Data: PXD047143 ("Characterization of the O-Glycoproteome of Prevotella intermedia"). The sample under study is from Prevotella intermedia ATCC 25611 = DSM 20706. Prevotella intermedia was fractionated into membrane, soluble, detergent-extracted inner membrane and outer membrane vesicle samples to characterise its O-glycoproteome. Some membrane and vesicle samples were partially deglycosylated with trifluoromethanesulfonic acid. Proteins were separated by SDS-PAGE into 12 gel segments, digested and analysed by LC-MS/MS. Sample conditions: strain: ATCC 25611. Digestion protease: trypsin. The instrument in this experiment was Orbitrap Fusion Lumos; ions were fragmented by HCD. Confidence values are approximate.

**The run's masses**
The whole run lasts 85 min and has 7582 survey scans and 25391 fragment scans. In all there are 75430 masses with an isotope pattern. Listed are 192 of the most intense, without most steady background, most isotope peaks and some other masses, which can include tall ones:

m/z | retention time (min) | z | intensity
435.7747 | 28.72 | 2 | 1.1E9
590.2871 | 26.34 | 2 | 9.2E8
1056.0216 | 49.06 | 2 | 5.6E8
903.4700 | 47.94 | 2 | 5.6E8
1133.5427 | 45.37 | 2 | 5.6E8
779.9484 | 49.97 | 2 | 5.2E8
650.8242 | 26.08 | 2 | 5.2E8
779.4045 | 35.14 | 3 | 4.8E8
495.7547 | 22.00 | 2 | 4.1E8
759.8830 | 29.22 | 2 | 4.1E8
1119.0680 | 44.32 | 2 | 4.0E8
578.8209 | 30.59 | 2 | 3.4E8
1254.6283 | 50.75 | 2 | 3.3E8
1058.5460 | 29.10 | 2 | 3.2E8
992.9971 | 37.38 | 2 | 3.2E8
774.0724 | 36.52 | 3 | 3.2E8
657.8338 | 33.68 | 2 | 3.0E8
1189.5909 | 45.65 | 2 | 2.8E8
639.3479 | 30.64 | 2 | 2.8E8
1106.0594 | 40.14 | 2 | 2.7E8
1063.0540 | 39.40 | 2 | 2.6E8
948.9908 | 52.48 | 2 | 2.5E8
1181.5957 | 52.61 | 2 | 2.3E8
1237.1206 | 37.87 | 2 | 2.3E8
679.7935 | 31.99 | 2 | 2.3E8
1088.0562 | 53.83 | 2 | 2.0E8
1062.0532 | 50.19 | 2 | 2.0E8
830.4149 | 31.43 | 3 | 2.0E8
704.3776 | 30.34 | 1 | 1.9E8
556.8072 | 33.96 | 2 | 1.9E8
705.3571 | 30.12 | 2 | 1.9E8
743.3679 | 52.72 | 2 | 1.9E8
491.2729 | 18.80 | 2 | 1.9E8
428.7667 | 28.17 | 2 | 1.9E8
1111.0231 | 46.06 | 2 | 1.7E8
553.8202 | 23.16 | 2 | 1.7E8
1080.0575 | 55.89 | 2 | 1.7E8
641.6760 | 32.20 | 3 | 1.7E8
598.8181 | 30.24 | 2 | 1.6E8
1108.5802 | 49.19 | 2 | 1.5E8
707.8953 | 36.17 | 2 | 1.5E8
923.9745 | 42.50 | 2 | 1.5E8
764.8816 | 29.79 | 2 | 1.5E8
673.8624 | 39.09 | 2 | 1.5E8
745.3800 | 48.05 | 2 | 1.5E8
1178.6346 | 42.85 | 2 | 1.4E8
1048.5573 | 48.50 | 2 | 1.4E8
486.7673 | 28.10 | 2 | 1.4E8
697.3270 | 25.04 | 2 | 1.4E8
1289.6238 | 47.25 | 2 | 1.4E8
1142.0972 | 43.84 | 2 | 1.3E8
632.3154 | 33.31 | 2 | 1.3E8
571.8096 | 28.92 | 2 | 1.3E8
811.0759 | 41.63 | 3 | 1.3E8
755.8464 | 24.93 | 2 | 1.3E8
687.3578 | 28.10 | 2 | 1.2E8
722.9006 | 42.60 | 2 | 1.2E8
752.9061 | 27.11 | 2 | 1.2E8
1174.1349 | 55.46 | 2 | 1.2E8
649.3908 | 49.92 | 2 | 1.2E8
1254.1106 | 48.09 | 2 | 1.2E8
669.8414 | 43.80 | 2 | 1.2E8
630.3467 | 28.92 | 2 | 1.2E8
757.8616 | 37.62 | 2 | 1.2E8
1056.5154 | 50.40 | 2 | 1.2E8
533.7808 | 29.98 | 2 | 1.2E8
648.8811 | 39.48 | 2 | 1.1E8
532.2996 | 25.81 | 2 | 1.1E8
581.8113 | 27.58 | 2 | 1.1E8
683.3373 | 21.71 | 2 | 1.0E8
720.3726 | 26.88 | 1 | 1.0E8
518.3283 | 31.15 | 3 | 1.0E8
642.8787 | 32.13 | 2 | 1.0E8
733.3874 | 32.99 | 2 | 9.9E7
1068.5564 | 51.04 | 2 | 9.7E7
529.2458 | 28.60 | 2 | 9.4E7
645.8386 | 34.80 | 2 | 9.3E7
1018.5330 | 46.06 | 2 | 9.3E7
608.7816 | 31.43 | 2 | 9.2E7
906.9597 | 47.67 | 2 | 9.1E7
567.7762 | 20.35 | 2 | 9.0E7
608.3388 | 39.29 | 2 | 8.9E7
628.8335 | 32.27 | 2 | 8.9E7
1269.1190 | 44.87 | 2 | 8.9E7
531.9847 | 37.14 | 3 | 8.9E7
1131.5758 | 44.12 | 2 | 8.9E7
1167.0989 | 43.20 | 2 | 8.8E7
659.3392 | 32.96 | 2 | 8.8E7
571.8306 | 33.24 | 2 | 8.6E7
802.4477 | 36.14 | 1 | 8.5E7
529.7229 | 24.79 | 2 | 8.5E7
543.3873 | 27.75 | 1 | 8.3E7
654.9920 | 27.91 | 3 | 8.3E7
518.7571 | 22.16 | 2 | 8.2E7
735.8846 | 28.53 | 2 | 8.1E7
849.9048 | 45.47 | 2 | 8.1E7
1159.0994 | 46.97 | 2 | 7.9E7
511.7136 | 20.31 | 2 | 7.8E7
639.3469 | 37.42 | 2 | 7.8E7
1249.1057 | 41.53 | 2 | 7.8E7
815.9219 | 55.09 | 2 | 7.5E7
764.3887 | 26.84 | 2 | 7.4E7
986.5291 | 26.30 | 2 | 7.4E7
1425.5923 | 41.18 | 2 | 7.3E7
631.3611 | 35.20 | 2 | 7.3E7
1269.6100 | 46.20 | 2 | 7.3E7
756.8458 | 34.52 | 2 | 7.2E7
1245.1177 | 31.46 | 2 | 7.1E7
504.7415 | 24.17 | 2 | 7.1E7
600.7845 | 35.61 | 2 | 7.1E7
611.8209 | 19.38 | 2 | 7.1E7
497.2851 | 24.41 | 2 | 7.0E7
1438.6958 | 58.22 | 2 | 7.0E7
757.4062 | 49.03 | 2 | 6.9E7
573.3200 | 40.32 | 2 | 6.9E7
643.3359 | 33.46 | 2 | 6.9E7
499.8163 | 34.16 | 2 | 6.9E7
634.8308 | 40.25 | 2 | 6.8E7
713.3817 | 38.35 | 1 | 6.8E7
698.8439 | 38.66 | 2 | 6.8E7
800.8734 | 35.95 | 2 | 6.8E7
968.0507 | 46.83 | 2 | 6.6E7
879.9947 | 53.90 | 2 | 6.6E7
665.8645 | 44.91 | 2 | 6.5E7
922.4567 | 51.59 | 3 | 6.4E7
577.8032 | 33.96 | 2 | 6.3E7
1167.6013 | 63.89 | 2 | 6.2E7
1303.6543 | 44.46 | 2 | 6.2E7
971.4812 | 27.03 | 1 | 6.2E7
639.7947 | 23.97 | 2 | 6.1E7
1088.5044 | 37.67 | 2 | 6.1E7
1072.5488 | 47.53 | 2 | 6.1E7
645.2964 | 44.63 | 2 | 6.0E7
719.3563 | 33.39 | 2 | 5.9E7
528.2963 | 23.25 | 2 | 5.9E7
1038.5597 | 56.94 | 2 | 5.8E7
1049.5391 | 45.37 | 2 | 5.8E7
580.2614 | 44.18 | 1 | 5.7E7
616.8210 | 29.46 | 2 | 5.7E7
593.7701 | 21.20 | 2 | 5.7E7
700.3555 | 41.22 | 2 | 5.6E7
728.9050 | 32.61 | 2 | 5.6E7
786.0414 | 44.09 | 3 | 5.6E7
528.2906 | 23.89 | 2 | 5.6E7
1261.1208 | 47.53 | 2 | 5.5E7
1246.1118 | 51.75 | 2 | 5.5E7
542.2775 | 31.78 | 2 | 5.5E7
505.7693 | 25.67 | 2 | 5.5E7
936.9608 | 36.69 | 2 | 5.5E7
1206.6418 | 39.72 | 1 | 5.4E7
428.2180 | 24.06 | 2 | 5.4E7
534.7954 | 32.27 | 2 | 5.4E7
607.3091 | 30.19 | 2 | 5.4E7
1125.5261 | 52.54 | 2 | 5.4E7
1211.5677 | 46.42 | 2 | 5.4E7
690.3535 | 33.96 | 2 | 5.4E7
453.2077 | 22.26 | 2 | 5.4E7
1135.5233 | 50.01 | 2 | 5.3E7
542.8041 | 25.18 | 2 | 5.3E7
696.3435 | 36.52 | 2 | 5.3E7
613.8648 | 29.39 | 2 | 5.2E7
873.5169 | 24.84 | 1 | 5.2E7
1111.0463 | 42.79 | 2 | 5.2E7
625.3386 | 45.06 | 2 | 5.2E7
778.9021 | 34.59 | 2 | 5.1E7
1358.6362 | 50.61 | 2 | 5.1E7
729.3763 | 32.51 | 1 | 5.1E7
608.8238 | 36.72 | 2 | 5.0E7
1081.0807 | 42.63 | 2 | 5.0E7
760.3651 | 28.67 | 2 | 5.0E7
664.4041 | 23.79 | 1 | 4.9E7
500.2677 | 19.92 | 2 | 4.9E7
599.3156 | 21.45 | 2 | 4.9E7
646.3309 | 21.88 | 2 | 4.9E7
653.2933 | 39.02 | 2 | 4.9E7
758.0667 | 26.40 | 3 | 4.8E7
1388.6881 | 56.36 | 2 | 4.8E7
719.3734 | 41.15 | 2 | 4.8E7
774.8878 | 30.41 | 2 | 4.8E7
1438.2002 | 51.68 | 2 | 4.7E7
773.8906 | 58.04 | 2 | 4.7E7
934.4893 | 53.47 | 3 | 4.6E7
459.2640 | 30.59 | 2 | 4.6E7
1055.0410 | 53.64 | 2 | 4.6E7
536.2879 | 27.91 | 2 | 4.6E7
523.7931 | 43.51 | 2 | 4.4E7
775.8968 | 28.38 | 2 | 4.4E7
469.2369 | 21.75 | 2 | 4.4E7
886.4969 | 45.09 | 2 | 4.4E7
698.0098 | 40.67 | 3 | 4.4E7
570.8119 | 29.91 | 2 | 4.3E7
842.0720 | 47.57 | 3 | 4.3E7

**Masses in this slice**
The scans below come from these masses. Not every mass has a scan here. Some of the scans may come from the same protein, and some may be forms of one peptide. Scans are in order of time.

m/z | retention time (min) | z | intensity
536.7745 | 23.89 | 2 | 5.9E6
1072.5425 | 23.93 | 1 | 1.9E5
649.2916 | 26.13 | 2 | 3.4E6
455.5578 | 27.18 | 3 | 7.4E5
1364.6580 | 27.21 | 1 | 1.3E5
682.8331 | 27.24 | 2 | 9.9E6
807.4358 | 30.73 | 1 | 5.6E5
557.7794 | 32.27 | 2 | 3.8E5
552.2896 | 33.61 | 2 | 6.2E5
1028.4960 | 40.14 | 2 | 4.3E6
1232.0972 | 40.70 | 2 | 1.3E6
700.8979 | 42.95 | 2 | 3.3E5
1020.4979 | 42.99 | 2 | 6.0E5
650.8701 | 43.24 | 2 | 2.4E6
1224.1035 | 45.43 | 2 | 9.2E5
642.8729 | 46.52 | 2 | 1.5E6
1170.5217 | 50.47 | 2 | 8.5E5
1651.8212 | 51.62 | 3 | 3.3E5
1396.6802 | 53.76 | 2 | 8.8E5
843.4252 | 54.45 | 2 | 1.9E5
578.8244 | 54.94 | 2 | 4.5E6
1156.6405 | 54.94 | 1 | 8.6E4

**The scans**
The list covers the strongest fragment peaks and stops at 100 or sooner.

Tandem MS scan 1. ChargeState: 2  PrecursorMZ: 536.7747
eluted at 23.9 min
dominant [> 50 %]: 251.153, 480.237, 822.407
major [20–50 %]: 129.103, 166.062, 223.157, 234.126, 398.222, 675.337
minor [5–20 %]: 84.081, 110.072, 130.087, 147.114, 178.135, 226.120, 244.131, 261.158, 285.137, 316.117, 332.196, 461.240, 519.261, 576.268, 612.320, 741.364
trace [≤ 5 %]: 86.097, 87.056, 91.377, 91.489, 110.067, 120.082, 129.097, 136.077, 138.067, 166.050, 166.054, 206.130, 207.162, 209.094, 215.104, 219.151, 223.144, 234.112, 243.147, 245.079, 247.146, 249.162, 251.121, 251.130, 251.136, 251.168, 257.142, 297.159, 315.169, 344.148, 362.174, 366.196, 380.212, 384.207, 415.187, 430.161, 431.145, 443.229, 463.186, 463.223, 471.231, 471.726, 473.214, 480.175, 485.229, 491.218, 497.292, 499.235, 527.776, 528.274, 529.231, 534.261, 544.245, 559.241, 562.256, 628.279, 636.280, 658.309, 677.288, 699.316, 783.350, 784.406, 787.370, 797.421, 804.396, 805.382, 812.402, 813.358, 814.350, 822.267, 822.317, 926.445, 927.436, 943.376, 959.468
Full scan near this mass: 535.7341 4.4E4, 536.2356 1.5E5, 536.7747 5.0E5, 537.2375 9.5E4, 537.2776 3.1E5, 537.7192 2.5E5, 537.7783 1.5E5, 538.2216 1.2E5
Assigned peaks:
ion	m/z
y_1+ +K	147.114
y_2+ +N	261.158
y_3+ +A	332.196
y_4+ +E	461.240
y_5+ +D	576.268
y_6+ +V	675.337
y_7+ +F	822.407
y_8+ +H	959.468
y_8++	480.237
b_2+ +LH	251.153
b_3+ +F	398.222
b_4+ +V	497.292
b_5+ +D	612.320
b_6+ +E	741.364
b_7+ +A	812.402
b_8+ +N	926.445
y_1-H2O+	129.103
y_1-NH3+	130.087
y_2-H2O+	243.147
y_2-NH3+	244.131
y_3-NH3+	315.169
y_4-H2O+	443.229
y_5-NH3+	559.241
y_6-NH3+	658.309
y_7-H2O+	804.396
y_7-NH3+	805.382
y_8-H2O++	471.231
y_8-NH3++	471.726
b_3-H2O+	380.212
a_2+	223.157
a_7+	784.406
precursor-H2O++	527.776
VD internal	215.104
FV-CO internal	219.151
DE internal	245.079
FV internal	247.146
HF-CO internal	257.142
HF internal	285.137
DEA internal	316.117
VDE internal	344.148
FVD internal	362.174
HFV internal	384.207
VDEA internal	415.187
DEAN internal	430.161
FVDE internal	491.218
HFVD internal	499.235
imm K-NH3	84.081
imm L/I	86.097
imm N	87.056
imm H	110.072
imm F	120.082
precursor-H2O++ isotope	528.274
Proposed sequence: LHFVDEANK
Posterior probability: 0.99
Alternative assignments: n/a

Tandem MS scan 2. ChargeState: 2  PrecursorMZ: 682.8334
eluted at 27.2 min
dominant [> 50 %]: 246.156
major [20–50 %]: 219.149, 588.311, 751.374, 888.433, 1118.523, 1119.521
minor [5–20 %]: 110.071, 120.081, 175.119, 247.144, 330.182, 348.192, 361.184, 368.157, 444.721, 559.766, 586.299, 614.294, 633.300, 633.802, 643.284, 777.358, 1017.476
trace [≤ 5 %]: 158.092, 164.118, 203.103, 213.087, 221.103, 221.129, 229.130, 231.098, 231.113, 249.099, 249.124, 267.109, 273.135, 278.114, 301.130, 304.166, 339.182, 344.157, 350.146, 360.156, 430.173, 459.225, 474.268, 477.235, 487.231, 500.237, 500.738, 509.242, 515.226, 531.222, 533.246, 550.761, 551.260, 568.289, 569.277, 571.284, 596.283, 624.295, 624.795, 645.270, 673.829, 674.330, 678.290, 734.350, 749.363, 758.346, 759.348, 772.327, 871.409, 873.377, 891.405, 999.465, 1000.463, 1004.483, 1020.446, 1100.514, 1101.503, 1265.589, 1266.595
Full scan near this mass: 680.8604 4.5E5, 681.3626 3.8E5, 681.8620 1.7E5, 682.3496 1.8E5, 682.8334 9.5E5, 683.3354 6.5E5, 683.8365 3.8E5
Assigned peaks:
ion	m/z
y_1+ +R	175.119
y_2+ +A	246.156
y_3+ +D	361.184
y_4+ +I	474.268
y_5+ +N	588.311
y_6+ +Y	751.374
y_7+ +H	888.433
y_7++	444.721
y_8+ +E	1017.476
y_8++	509.242
y_9+ +T	1118.523
y_9++	559.766
y_10+ +F	1265.589
y_10++	633.300
b_2+ +VF	247.144
b_3+ +T	348.192
b_4+ +E	477.235
b_5+ +H	614.294
b_6+ +Y	777.358
b_7+ +N	891.405
b_8+ +I	1004.483
b_9+ +D	1119.521
y_1-NH3+	158.092
y_3-NH3+	344.157
y_5-NH3+	571.284
y_6-NH3+	734.350
y_7-NH3+	871.409
y_8-H2O+	999.465
y_8-H2O++	500.237
y_9-H2O+	1100.514
y_9-H2O++	550.761
y_10-H2O++	624.295
b_3-H2O+	330.182
b_4-H2O+	459.225
b_5-H2O+	596.283
b_6-H2O+	759.348
b_9-H2O+	1101.503
a_2+	219.149
a_5+	586.299
a_6+	749.363
precursor-H2O++	673.829
TE-CO internal	203.103
TE-H2O internal	213.087
FT-CO internal	221.129
TE internal	231.098
FT-H2O internal	231.113
EH-H2O internal	249.099
FT internal	249.124
EH internal	267.109
HY-CO internal	273.135
YN internal	278.114
HY internal	301.130
TEH-H2O internal	350.146
TEH internal	368.157
EHY internal	430.173
FTEH internal	515.226
TEHY internal	531.222
imm H	110.071
imm F	120.081
y_8-H2O++ isotope	500.738
y_9-H2O++ isotope	551.260
y_10-H2O++ isotope	624.795
y_10++ isotope	633.802
precursor-H2O++ isotope	674.330
y_8-H2O+ isotope	1000.463
y_10+ isotope	1266.595
Proposed sequence: VFTEHYNIDAR
Posterior probability: 0.99
Alternative assignments: n/a

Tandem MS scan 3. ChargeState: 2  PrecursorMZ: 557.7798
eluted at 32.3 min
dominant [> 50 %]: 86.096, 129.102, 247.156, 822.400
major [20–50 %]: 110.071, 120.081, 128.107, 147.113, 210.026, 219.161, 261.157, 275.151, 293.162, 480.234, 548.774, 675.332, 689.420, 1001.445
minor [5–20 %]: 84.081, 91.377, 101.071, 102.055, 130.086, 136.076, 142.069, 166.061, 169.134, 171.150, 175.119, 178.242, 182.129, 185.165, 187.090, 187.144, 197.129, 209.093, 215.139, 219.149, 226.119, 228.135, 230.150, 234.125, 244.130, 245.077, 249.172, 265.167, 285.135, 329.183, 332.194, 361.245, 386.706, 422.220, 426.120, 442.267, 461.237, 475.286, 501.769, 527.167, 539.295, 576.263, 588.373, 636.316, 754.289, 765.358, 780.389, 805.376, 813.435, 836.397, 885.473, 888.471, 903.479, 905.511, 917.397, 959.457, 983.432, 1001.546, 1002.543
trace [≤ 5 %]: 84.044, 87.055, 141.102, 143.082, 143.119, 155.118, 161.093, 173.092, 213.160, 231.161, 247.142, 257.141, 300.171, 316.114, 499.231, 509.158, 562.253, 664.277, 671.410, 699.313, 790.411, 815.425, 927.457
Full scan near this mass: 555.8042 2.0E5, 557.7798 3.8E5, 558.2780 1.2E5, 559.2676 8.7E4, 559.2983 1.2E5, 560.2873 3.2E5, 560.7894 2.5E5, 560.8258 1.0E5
Relative to scan 1, this peptide measures about 42.01 Da heavier. Shared peaks include that scan's y_2+, y_3+, y_4+, y_5+, y_6+, y_7+, y_8+ and y_8++. Moved by the same mass: scan 1's b_2+ to 293.162, b_4+ to 539.295.
Assigned peaks:
ion	m/z
y_1+ +K	147.113
y_2+ +N	261.157
y_3+ +A	332.194
y_4+ +E	461.237
y_5+ +D	576.263
y_6+ +V	675.332
y_7+ +F	822.400
y_8+ +H	959.457
y_8++	480.234
b_2+ +(ac)-LH	293.162
b_4+ +FV	539.295
y_1-H2O+	129.102
y_1-NH3+	130.086
y_2-NH3+	244.130
y_7-NH3+	805.376
b_2-H2O+	275.151
b_3-H2O+	422.220
b_5-H2O+	636.316
b_6-H2O+	765.358
b_7-H2O+	836.397
a_1+	128.107
a_2+	265.167
precursor-H2O++	548.774
DE internal	245.077
HF-CO internal	257.141
HF internal	285.135
DEA internal	316.114
HFVD internal	499.231
imm E-H2O	84.044
imm K-NH3	84.081
imm L/I	86.096
imm N	87.055
imm E	102.055
imm H	110.071
imm F	120.081
Proposed sequence: (ac)-LHFVDEANK
Posterior probability: 0.90
Alternative assignments: n/a

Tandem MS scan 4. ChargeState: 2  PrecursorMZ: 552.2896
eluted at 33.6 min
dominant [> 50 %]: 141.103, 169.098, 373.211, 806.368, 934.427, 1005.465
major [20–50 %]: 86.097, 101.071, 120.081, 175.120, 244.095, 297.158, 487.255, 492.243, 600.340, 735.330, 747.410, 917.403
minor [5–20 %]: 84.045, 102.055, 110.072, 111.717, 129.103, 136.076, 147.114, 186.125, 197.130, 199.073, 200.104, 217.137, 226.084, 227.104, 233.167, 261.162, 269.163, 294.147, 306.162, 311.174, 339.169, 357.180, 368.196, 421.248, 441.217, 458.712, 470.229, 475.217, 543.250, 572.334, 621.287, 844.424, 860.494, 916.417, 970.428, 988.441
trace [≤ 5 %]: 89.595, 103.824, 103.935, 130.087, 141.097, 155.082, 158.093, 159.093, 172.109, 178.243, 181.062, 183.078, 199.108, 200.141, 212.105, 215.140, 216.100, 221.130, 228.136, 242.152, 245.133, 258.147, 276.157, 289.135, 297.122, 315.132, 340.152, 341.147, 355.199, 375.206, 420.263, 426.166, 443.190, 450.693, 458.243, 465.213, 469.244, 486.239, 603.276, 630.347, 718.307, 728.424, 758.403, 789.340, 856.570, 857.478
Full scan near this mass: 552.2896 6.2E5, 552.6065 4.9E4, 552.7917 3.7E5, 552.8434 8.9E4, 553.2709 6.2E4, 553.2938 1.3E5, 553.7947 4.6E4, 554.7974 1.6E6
Assigned peaks:
ion	m/z
y_1+ +K	147.114
y_2+ +E	276.157
y_3+ +P	373.211
y_4+ +N	487.255
y_5+ +I	600.340
y_6+ +F	747.410
y_7+ +L	860.494
b_2+ +EN	244.095
b_3+ +L	357.180
y_1-H2O+	129.103
y_1-NH3+	130.087
y_2-H2O+	258.147
y_3-H2O+	355.199
y_4-H2O+	469.244
y_4-NH3+	470.229
b_2-H2O+	226.084
b_3-H2O+	339.169
b_3-NH3+	340.152
b_4-H2O+	486.239
a_1+	102.055
a_2+	216.100
NPE internal	341.147
NLF internal	375.206
imm E-H2O	84.045
imm L/I	86.097
imm F	120.081
Proposed sequence: ENLFINPEK
Posterior probability: 0.99
Alternative assignments: n/a

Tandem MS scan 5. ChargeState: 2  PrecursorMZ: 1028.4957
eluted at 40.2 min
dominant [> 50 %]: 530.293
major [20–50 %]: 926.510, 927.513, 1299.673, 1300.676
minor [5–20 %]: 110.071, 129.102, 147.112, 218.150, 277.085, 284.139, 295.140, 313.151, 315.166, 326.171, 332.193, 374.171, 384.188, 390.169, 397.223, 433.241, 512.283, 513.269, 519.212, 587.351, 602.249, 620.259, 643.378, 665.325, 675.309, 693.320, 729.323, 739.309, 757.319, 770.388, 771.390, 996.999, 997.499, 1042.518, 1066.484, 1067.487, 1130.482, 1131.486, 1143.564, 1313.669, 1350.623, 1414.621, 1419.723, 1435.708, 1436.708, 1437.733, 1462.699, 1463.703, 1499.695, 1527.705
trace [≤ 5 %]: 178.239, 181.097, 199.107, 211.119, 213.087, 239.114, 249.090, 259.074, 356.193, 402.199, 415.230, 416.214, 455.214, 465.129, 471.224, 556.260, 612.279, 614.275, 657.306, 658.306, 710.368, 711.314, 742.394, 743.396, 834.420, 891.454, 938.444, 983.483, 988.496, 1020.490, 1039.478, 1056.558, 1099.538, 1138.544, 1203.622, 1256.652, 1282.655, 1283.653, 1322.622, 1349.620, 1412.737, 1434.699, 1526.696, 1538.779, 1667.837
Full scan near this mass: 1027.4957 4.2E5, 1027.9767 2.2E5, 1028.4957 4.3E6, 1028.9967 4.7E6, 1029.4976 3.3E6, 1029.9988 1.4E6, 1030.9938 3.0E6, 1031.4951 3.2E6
Assigned peaks:
ion	m/z
y_1+ +K	147.112
y_2+ +A	218.150
y_3+ +N	332.193
y_4+ +T	433.241
y_5+ +P	530.293
y_6+ +L	643.378
y_8+ +PW	926.510
y_11+ +PFE	1299.673
b_2+ +M(ox)E	277.085
b_3+ +I	390.169
b_4+ +E	519.212
b_5+ +T	620.259
b_6+ +H	757.319
b_9+ +PFE	1130.482
b_10++ +P	614.275
b_12+ +WL	1526.696
y_1-H2O+	129.102
y_3-NH3+	315.166
y_4-H2O+	415.230
y_4-NH3+	416.214
y_5-H2O+	512.283
y_5-NH3+	513.269
y_11-NH3+	1282.655
b_2-CH4SO+	213.087
b_2-H2O+	259.074
b_3-CH4SO+	326.171
b_4-CH4SO+	455.214
b_5-CH4SO+	556.260
b_5-H2O+	602.249
b_6-CH4SO+	693.320
b_6-H2O+	739.309
b_9-CH4SO+	1066.484
b_11-CH4SO+	1349.620
b_12-CH4SO+	1462.699
a_2+	249.090
a_6+	729.323
PT-H2O internal	181.097
PT internal	199.107
TH-CO internal	211.119
TH internal	239.114
PW internal	284.139
PTN-H2O internal	295.140
PTN internal	313.151
PFE internal	374.171
PTNA internal	384.188
PWL internal	397.223
PFEP internal	471.224
PFEPW internal	657.306
PFEPWL internal	770.388
imm H	110.071
y_8+ isotope	927.513
y_11-NH3+ isotope	1283.653
Proposed sequence: M(ox)EIETHPFEPWLPTNAK
Posterior probability: 0.99
Alternative assignments: n/a

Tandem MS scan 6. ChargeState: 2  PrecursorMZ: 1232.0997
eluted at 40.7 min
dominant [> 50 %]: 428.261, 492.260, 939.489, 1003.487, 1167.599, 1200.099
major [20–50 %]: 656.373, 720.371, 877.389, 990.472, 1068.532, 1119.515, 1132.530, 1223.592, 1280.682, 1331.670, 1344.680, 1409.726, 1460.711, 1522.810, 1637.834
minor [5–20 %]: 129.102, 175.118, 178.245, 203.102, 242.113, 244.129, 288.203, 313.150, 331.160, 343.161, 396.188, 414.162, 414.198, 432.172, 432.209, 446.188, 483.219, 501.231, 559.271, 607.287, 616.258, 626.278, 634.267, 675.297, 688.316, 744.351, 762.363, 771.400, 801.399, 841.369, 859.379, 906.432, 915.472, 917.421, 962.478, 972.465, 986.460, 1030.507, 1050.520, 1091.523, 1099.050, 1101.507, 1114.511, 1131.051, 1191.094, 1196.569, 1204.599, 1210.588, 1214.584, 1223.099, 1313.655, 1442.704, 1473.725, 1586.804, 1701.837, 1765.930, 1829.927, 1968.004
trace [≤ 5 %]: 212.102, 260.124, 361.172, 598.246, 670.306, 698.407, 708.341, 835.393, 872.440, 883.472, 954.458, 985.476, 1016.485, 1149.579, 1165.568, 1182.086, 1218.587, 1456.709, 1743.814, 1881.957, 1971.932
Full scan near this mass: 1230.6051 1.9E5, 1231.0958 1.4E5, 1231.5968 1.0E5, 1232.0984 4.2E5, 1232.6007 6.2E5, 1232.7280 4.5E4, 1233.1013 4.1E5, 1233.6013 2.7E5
Assigned peaks:
ion	m/z
y_1+ +R	175.118
y_2+ +L	288.203
y_4+ +GM(ox)	492.260
y_5+ +D	607.287
y_6+ +L	720.371
y_7+ +D	835.393
y_8+ +A	906.432
y_9+ +P	1003.487
y_10+ +E	1132.530
y_12+ +IV	1344.680
y_13+ +E	1473.725
y_14+ +L	1586.804
y_15+ +D	1701.837
y_16+ +K	1829.927
y_16++	915.472
y_21++	1131.051
b_2+ +TT	203.102
b_3+ +G	260.124
b_4+ +T	361.172
b_5+ +A	432.209
b_7+ +SD	634.267
b_8+ +K	762.363
b_9+ +D	877.389
b_10+ +L	990.472
b_11+ +E	1119.515
b_13+ +IV	1331.670
b_14+ +E	1460.711
b_17+ +PAD	1743.814
b_19+ +LD	1971.932
y_4-CH4SO+	428.261
y_6-CH4SO+	656.373
y_7-CH4SO+	771.400
y_9-CH4SO+	939.489
y_9-H2O+	985.476
y_10-CH4SO+	1068.532
y_10-H2O+	1114.511
y_11-CH4SO+	1167.599
y_12-CH4SO+	1280.682
y_13-CH4SO+	1409.726
y_13-NH3+	1456.709
y_14-CH4SO+	1522.810
y_15-CH4SO+	1637.834
y_16-CH4SO+	1765.930
y_16-CH4SO++	883.472
y_21-CH4SO++	1099.050
b_3-H2O+	242.113
b_4-H2O+	343.161
b_5-H2O+	414.198
b_6-H2O+	501.231
b_7-H2O+	616.258
b_8-H2O+	744.351
b_9-H2O+	859.379
b_10-H2O+	972.465
b_11-H2O+	1101.507
b_12-H2O+	1214.584
b_13-H2O+	1313.655
b_14-H2O+	1442.704
a_10+	962.478
a_11+	1091.523
precursor-CH4SO++	1200.099
precursor-H2O++	1223.099
precursor-NH3++	1223.592
DK internal	244.129
SDK-H2O internal	313.150
SDK internal	331.160
SDKD internal	446.188
Proposed sequence: TTGTASDKDLEIVEPADLDGM(ox)LR
Posterior probability: 0.99
Alternative assignments: n/a

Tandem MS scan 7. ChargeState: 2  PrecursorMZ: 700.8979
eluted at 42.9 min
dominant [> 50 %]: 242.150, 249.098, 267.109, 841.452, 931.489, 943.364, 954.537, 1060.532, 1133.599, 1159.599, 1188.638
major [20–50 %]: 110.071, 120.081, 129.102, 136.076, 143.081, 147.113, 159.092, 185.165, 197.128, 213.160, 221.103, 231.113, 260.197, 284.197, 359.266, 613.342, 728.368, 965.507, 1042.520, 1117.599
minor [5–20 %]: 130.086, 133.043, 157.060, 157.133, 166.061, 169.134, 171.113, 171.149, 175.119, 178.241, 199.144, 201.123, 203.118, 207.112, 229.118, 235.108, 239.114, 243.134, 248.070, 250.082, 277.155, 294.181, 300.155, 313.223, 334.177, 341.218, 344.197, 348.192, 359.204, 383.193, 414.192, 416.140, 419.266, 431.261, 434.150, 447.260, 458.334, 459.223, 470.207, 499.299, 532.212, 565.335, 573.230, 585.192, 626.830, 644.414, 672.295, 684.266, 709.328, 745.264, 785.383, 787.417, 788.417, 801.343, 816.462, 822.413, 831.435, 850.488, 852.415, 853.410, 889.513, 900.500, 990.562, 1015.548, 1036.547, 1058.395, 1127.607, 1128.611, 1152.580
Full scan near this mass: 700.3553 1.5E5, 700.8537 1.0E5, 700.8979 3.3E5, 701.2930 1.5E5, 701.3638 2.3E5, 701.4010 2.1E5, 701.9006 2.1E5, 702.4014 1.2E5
Assigned peaks:
ion	m/z
y_1+ +R	175.119
y_4+ +PNI	499.299
y_5+ +N	613.342
y_6+ +D	728.368
y_7+ +L	841.452
y_8+ +L	954.537
y_9+ +Y	1117.599
y_10+ +A	1188.638
b_2+ +LV	213.160
b_3+ +A	284.197
b_4+ +Y	447.260
a_2+	185.165
a_4+	419.266
VAY internal	334.177
AYL internal	348.192
imm Y	136.076
Proposed sequence: LVAYLLDNPNIR
Posterior probability: 0.99
Alternative assignments: n/a

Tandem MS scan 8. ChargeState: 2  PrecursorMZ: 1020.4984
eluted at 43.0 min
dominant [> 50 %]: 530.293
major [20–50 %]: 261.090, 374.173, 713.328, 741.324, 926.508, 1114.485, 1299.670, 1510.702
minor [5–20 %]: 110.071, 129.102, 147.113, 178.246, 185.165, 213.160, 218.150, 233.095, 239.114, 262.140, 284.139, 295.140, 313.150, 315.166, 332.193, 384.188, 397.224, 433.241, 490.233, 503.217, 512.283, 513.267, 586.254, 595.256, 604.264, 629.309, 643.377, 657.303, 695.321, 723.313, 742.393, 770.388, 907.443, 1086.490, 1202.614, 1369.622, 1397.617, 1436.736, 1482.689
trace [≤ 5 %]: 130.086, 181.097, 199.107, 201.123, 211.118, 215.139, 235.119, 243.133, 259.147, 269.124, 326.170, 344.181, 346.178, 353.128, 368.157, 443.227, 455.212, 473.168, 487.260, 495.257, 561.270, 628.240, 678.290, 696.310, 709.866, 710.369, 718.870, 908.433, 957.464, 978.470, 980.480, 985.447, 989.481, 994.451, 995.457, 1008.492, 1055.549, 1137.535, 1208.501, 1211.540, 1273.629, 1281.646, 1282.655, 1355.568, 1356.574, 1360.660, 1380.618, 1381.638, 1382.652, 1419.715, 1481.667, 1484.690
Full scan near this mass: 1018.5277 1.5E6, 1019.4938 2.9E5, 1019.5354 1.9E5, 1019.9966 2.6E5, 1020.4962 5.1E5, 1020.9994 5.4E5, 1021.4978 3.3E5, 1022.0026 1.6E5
Against scan 5, this peptide measures about 15.99 Da lighter. The peaks in common include scan 5's y_1+, y_2+, y_3+, y_4+, y_5+, y_6+, y_8+ and y_11+. Shifted by that mass: that scan's b_2+ to 261.090, b_3+ to 374.173, b_4+ to 503.217, b_5+ to 604.264, b_6+ to 741.324.
Assigned peaks:
ion	m/z
y_1+ +K	147.113
y_2+ +A	218.150
y_3+ +N	332.193
y_4+ +T	433.241
y_5+ +P	530.293
y_6+ +L	643.377
y_8+ +PW	926.508
y_9+ +E	1055.549
y_10+ +F	1202.614
y_11+ +P	1299.670
y_12+ +H	1436.736
y_12++	718.870
b_2+ +ME	261.090
b_3+ +I	374.173
b_4+ +E	503.217
b_5+ +T	604.264
b_6+ +H	741.324
b_8+ +PF	985.447
b_9+ +E	1114.485
b_10+ +P	1211.540
b_11+ +W	1397.617
b_12+ +L	1510.702
y_1-H2O+	129.102
y_1-NH3+	130.086
y_2-NH3+	201.123
y_3-NH3+	315.166
y_5-H2O+	512.283
y_5-NH3+	513.267
y_11-NH3+	1282.655
y_12-NH3+	1419.715
y_12-H2O++	709.866
b_5-H2O+	586.254
b_6-H2O+	723.313
a_2+	233.095
a_3+	346.178
a_6+	713.328
a_9+	1086.490
a_11+	1369.622
PT-H2O internal	181.097
PT internal	199.107
TH-CO internal	211.118
EI-CO internal	215.139
HP internal	235.119
TH internal	239.114
EI internal	243.133
PW internal	284.139
PTN-H2O internal	295.140
PTN internal	313.150
IET-H2O internal	326.170
IET internal	344.181
ETH internal	368.157
PTNA internal	384.188
PWL internal	397.224
PFEPW internal	657.303
PFEPWL internal	770.388
imm H	110.071
y_12-H2O++ isotope	710.369
Proposed sequence: MEIETHPFEPWLPTNAK
Posterior probability: 0.99
Alternative assignments: n/a

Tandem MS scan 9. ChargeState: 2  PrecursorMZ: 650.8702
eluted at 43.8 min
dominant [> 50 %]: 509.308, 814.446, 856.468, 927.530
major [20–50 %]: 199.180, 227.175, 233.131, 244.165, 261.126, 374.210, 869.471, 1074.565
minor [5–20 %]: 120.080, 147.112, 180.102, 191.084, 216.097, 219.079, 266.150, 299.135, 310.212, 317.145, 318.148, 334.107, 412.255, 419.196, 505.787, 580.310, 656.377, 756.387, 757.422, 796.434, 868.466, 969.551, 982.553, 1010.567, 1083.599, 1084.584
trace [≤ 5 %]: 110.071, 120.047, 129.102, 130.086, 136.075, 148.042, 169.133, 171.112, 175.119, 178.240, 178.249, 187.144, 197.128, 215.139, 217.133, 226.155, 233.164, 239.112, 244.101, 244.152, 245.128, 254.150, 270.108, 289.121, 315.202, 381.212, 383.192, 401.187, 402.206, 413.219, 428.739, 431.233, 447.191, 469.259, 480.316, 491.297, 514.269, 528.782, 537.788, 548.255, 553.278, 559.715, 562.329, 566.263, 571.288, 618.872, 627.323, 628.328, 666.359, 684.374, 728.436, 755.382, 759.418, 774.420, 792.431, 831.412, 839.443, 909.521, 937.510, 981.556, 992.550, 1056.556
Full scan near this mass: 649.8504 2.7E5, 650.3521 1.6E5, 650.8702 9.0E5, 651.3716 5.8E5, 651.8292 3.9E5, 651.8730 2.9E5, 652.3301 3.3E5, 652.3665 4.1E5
Assigned peaks:
ion	m/z
y_1+ +K	147.112
y_2+ +P	244.165
y_3+ +A	315.202
y_4+ +P	412.255
y_5+ +P	509.308
y_6+ +F	656.377
y_7+ +T	757.422
y_8+ +G	814.446
y_9+ +L	927.530
y_10+ +M(ox)	1074.565
y_10++	537.788
b_2+ +LL	227.175
b_3+ +M(ox)	374.210
b_7+	792.431
y_1-H2O+	129.102
y_1-NH3+	130.086
y_2-H2O+	226.155
y_8-H2O+	796.434
y_9-H2O+	909.521
y_10-CH4SO+	1010.567
y_10-H2O+	1056.556
y_10-CH4SO++	505.787
y_10-H2O++	528.782
b_3-CH4SO+	310.212
b_5-CH4SO+	480.316
b_7-CH4SO+	728.436
b_7-H2O+	774.420
a_2+	199.180
precursor-CH4SO++	618.872
LG internal	171.112
FP-CO internal	217.133
LM(ox)-CO internal	233.131
FP internal	245.128
LM(ox) internal	261.126
PPA internal	266.150
M(ox)LG internal	318.148
FPPA internal	413.219
M(ox)LGT internal	419.196
LM(ox)LG internal	431.233
imm F	120.080
Proposed sequence: LLM(ox)LGTFPPAPK
Posterior probability: 0.99
Alternative assignments: n/a
Probable co-eluting peptide: TNTILQSAFFR/2 at m/z 649.35, with y_1+ 175.119, b_2+ 216.097, b_3+ 317.145, y_3+ 469.259, y_5+ 627.323, y_6+ 755.382, y_7+ 868.466, y_8+ 981.556

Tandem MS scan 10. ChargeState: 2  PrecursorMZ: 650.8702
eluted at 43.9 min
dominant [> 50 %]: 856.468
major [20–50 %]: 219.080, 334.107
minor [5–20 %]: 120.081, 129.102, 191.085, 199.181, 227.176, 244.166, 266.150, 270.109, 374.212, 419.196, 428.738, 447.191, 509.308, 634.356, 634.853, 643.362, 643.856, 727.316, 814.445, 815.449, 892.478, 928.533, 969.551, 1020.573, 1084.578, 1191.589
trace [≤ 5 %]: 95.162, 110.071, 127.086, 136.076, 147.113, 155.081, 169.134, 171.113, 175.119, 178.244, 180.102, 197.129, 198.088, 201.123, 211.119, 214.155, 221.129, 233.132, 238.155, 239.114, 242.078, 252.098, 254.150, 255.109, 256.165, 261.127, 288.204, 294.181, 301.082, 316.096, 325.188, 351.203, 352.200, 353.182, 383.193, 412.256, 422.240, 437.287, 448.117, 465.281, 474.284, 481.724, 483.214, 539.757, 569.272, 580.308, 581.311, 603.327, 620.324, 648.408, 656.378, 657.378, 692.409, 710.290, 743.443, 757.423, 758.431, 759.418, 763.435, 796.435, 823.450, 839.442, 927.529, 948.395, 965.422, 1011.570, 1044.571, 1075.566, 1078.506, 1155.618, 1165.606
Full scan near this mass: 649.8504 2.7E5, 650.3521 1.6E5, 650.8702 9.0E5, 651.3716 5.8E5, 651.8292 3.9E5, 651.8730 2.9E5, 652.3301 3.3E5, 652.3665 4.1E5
Same precursor as scan 9 and at about the same time. Recurring here: scan 9's y_1+, y_2+, y_4+, y_5+, y_6+, y_7+, y_8+ and y_9+.
Assigned peaks:
ion	m/z
y_1+ +K	147.113
y_2+ +P	244.166
y_4+ +PA	412.256
y_5+ +P	509.308
y_6+ +F	656.378
y_7+ +T	757.423
y_8+ +G	814.445
y_9+ +L	927.529
b_2+ +LL	227.176
b_3+ +M(ox)	374.212
y_1-H2O+	129.102
y_8-H2O+	796.435
a_2+	199.181
imm F	120.081
Proposed sequence: LLM(ox)LGTFPPAPK
Posterior probability: 0.90
Alternative assignments: n/a

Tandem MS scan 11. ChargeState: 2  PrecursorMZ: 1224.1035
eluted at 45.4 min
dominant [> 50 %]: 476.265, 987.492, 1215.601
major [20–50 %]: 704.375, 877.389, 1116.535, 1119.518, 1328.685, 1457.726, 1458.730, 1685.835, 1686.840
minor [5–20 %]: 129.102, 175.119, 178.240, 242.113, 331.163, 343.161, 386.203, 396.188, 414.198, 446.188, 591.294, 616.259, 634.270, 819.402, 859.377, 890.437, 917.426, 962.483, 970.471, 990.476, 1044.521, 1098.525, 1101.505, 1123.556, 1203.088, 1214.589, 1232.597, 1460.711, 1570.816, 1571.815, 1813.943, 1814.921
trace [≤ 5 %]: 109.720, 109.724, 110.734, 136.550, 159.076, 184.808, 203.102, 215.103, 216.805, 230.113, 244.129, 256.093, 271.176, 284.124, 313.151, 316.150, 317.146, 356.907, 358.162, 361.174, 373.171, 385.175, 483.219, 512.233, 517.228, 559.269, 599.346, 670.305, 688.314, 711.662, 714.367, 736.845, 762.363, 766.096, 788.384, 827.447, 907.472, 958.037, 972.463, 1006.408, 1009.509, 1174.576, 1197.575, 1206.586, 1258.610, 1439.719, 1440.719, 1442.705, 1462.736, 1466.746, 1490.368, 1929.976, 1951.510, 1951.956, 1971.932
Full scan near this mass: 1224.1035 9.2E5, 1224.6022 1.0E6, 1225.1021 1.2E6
Relative to scan 6, this peptide measures about 15.99 Da lighter. Shared peaks include that scan's b_7+, b_8+, b_9+, b_10+, b_11+, b_14+, b_19+ and y_1+. Moved by the same mass: scan 6's y_4+ to 476.265, y_5+ to 591.294, y_6+ to 704.375, y_7+ to 819.402, y_8+ to 890.437.
Assigned peaks:
ion	m/z
y_1+ +R	175.119
y_4+ +GML	476.265
y_5+ +D	591.294
y_6+ +L	704.375
y_7+ +D	819.402
y_8+ +A	890.437
y_9+ +P	987.492
y_10+ +E	1116.535
y_11+ +V	1215.601
y_12+ +I	1328.685
y_13+ +E	1457.726
y_14+ +L	1570.816
y_15+ +D	1685.835
y_16+ +K	1813.943
y_16++	907.472
b_2+ +TT	203.102
b_4+ +GT	361.174
b_7+ +ASD	634.270
b_8+ +K	762.363
b_9+ +D	877.389
b_10+ +L	990.476
b_11+ +E	1119.518
b_12+ +I	1232.597
b_14+ +VE	1460.711
b_19+	1971.932
y_2-NH3+	271.176
y_9-NH3+	970.471
y_10-H2O+	1098.525
y_13-H2O+	1439.719
b_3-H2O+	242.113
b_4-H2O+	343.161
b_5-H2O+	414.198
b_7-H2O+	616.259
b_9-H2O+	859.377
b_10-H2O+	972.463
b_11-H2O+	1101.505
b_12-H2O+	1214.589
b_14-H2O+	1442.705
a_10+	962.483
TG internal	159.076
GTA internal	230.113
DK internal	244.129
PAD internal	284.124
SDK-H2O internal	313.151
GTAS internal	317.146
SDK internal	331.163
DLE internal	358.162
SDKD internal	446.188
PADLD internal	512.233
y_13-H2O+ isotope	1440.719
y_13+ isotope	1458.730
y_14+ isotope	1571.815
y_15+ isotope	1686.840
Proposed sequence: TTGTASDKDLEIVEPADLDGMLR
Posterior probability: 0.99
Alternative assignments: n/a

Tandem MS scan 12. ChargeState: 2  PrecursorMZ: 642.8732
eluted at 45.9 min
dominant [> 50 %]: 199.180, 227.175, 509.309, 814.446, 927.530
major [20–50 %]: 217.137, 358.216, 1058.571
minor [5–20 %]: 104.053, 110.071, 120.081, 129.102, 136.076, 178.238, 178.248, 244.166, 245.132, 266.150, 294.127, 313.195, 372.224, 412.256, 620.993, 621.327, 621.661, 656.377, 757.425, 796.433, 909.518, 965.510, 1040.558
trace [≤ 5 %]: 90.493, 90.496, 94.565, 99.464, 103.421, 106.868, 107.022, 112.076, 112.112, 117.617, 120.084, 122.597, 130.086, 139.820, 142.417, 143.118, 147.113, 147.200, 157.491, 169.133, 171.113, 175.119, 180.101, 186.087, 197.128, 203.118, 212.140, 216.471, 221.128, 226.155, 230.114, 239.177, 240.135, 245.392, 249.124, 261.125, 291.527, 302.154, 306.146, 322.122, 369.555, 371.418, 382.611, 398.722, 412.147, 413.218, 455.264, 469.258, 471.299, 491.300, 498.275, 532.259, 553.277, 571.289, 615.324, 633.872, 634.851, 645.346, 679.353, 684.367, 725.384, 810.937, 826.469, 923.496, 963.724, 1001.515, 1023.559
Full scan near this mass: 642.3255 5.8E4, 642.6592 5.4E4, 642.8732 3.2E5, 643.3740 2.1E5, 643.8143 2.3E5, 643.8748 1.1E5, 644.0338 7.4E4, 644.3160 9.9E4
Relative to scan 9, the neutral mass is about 15.99 Da lighter. Recurring here: scan 9's y_1+, y_2+, y_4+, y_5+, y_6+, y_7+, y_8+ and y_9+. Moved by the same mass: that scan's b_3+ to 358.216, y_10+ to 1058.571.
Assigned peaks:
ion	m/z
y_1+ +K	147.113
y_2+ +P	244.166
y_4+ +PA	412.256
y_5+ +P	509.309
y_6+ +F	656.377
y_7+ +T	757.425
y_8+ +G	814.446
y_9+ +L	927.530
y_10+ +M	1058.571
b_2+ +LL	227.175
b_3+ +M	358.216
b_4+ +L	471.299
y_1-H2O+	129.102
y_1-NH3+	130.086
y_2-H2O+	226.155
y_8-H2O+	796.433
y_8-H2O++	398.722
y_9-H2O+	909.518
y_9-H2O++	455.264
y_10-H2O+	1040.558
a_2+	199.180
precursor-H2O++	633.872
LG-CO internal	143.118
LG internal	171.113
LM-CO internal	217.137
TF-CO internal	221.128
LM internal	245.132
TF internal	249.124
PPA internal	266.150
MLG internal	302.154
GTF internal	306.146
FPPA internal	413.218
imm M	104.053
imm F	120.081
Proposed sequence: LLMLGTFPPAPK
Posterior probability: 0.99
Alternative assignments: n/a

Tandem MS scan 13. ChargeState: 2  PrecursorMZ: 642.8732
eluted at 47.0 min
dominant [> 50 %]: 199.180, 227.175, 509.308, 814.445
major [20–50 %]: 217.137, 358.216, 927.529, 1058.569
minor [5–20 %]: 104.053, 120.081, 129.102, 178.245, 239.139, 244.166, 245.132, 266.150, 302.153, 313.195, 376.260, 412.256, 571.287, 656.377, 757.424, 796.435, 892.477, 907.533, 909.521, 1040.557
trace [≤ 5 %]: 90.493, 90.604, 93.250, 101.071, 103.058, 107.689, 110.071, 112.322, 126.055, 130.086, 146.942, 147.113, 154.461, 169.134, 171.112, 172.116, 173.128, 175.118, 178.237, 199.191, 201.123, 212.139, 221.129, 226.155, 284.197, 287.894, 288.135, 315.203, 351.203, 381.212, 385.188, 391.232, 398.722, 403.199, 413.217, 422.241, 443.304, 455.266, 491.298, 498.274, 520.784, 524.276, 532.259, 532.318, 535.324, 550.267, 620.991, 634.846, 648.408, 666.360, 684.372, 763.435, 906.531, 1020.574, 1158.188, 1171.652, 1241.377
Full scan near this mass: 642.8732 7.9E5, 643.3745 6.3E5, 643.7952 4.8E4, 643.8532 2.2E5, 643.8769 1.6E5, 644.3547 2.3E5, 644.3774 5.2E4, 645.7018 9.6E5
Same precursor as scan 12. Shared peaks include that scan's y_2+, y_4+, y_5+, y_6+, y_7+, y_8+, y_9+ and y_10+.
Assigned peaks:
ion	m/z
y_1+ +K	147.113
y_2+ +P	244.166
y_3+ +A	315.203
y_4+ +P	412.256
y_5+ +P	509.308
y_6+ +F	656.377
y_7+ +T	757.424
y_8+ +G	814.445
y_9+ +L	927.529
y_10+ +M	1058.569
y_11+ +L	1171.652
b_2+ +LL	227.175
b_3+ +M	358.216
y_1-H2O+	129.102
y_1-NH3+	130.086
y_2-H2O+	226.155
y_8-H2O+	796.435
y_8-H2O++	398.722
y_9-H2O+	909.521
y_9-H2O++	455.266
y_10-H2O+	1040.557
y_10-H2O++	520.784
a_2+	199.180
LG internal	171.112
LM-CO internal	217.137
LM internal	245.132
PPA internal	266.150
MLG internal	302.153
MLGT internal	403.199
FPPA internal	413.217
imm M	104.053
imm F	120.081
Proposed sequence: LLMLGTFPPAPK
Posterior probability: 0.99
Alternative assignments: n/a

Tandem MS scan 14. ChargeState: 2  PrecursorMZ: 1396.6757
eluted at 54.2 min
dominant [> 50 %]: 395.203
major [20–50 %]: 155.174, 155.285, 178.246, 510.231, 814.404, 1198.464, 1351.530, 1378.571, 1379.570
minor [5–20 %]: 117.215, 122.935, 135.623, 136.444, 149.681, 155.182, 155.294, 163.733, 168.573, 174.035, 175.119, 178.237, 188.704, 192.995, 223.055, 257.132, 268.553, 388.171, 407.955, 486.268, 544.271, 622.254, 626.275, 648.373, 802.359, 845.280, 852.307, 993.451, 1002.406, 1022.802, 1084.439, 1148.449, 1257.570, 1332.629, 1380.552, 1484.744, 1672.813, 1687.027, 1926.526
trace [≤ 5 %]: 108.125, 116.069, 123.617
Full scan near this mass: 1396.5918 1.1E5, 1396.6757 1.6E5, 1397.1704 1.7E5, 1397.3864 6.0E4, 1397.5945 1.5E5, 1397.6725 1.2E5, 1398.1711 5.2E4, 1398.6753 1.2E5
Assigned peaks: nothing assigned
Proposed sequence: no reliable match

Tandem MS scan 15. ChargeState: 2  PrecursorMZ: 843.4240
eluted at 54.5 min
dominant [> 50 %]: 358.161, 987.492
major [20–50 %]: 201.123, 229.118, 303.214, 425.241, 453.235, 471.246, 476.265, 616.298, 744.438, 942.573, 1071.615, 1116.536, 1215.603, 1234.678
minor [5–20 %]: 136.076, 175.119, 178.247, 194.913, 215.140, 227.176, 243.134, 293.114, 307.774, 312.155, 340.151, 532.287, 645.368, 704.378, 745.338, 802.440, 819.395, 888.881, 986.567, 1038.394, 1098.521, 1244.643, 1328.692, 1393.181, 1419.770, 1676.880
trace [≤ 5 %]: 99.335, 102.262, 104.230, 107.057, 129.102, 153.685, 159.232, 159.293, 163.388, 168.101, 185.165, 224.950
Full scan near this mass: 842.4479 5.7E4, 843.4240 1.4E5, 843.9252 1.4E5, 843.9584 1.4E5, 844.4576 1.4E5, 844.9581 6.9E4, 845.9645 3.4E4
Compared with scan 11, this peptide measures about 761.36 Da lighter. The peaks in common include scan 11's y_1+, y_4+, y_6+, y_7+, y_9+, y_10+, y_11+ and y_12+. Shifted by that mass: that scan's b_10+ to 229.118 (b_2+ here), b_11+ to 358.161 (b_3+ here), b_12+ to 471.246 (b_4+ here).
Assigned peaks:
ion	m/z
y_1+ +R	175.119
y_4+ +GML	476.265
y_6+ +LD	704.378
y_7+ +D	819.395
y_9+ +PA	987.492
y_10+ +E	1116.536
y_11+ +V	1215.603
y_12+ +I	1328.692
b_2+ +DL	229.118
b_3+ +E	358.161
b_4+ +I	471.246
y_10-H2O+	1098.521
b_3-H2O+	340.151
b_4-H2O+	453.235
a_2+	201.123
LE-CO internal	215.140
LE internal	243.134
Proposed sequence: DLEIVEPADLDGMLR
Posterior probability: 0.99
Alternative assignments: n/a

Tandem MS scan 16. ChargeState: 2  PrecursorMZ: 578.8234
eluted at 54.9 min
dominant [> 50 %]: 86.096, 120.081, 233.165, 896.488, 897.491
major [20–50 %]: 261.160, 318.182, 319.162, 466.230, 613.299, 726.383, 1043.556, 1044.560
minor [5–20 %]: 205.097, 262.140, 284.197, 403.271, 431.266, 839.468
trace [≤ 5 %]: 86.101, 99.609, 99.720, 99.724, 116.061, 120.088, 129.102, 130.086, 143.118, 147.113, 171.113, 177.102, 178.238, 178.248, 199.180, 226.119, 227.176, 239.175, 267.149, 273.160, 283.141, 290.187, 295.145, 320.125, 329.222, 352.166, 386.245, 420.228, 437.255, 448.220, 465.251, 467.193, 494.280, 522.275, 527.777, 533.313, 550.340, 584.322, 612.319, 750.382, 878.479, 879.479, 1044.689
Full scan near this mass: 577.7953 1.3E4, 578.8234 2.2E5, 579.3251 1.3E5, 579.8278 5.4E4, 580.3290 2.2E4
Assigned peaks:
ion	m/z
y_1+ +K	147.113
y_2+ +D	262.140
y_3+ +G	319.162
y_4+ +F	466.230
y_5+ +F	613.299
y_6+ +I	726.383
y_7+ +L	839.468
y_8+ +G	896.488
y_9+ +F	1043.556
b_2+ +IF	261.160
b_3+ +G	318.182
b_4+ +L	431.266
y_1-H2O+	129.102
y_1-NH3+	130.086
y_4-H2O+	448.220
y_8-H2O+	878.479
a_2+	233.165
a_3+	290.187
a_4+	403.271
GL-CO internal	143.118
GL internal	171.113
FG-CO internal	177.102
LI-CO internal	199.180
FG internal	205.097
LI internal	227.176
FF-CO internal	267.149
GLI internal	284.197
FF internal	295.145
FGD internal	320.125
FFG internal	352.166
IFFG internal	465.251
FFGD internal	467.193
imm L/I	86.096
imm F	120.081
y_8+ isotope	897.491
Proposed sequence: IFGLIFFGDK
Posterior probability: 0.99
Alternative assignments: n/a

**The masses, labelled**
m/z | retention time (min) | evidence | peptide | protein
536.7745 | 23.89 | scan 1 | LHFVDEANK | DNA glycosylase (A0A0S3UI15)
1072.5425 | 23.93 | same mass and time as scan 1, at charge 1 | LHFVDEANK | DNA glycosylase (A0A0S3UI15)
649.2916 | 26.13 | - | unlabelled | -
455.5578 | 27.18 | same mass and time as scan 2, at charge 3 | VFTEHYNIDAR | DNA glycosylase (A0A0S3UI15)
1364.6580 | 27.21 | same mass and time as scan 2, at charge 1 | VFTEHYNIDAR | DNA glycosylase (A0A0S3UI15)
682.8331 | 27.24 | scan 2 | VFTEHYNIDAR | DNA glycosylase (A0A0S3UI15)
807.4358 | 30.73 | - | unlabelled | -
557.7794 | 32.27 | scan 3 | (ac)-LHFVDEANK | DNA glycosylase (A0A0S3UI15)
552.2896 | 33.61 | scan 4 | ENLFINPEK | Putative DNA polymerase III epsilon subunit (A0A0T7APU3)
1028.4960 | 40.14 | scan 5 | M(ox)EIETHPFEPWLPTNAK | DNA glycosylase (A0A0S3UI15)
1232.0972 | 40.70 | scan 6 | TTGTASDKDLEIVEPADLDGM(ox)LR | DNA glycosylase (A0A0S3UI15)
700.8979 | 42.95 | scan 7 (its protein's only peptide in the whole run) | LVAYLLDNPNIR | OmpA-like domain-containing protein (A0A2A6EFB3) (rests on one peptide)
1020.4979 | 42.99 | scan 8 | MEIETHPFEPWLPTNAK | DNA glycosylase (A0A0S3UI15)
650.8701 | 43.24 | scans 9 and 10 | LLM(ox)LGTFPPAPK | DNA glycosylase (A0A0S3UI15)
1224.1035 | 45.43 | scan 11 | TTGTASDKDLEIVEPADLDGMLR | DNA glycosylase (A0A0S3UI15)
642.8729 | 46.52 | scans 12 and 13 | LLMLGTFPPAPK | DNA glycosylase (A0A0S3UI15)
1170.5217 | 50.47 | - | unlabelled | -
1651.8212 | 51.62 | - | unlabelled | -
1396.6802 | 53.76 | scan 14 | unlabelled | -
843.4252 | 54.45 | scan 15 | DLEIVEPADLDGMLR | DNA glycosylase (A0A0S3UI15)
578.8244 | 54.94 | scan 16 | IFGLIFFGDK | DNA glycosylase (A0A0S3UI15)
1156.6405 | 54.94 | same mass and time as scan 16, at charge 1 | IFGLIFFGDK | DNA glycosylase (A0A0S3UI15)

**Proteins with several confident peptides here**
- Scans 1, 2, 3, 5, 6, 8, 9, 10, 11, 12, 13, 15 and 16: 7 peptides of DNA glycosylase (CTM50_00270, A0A0S3UI15). These scans cover residues 1-29, 47-65, 93-115 and 133-143 of its 193 residues.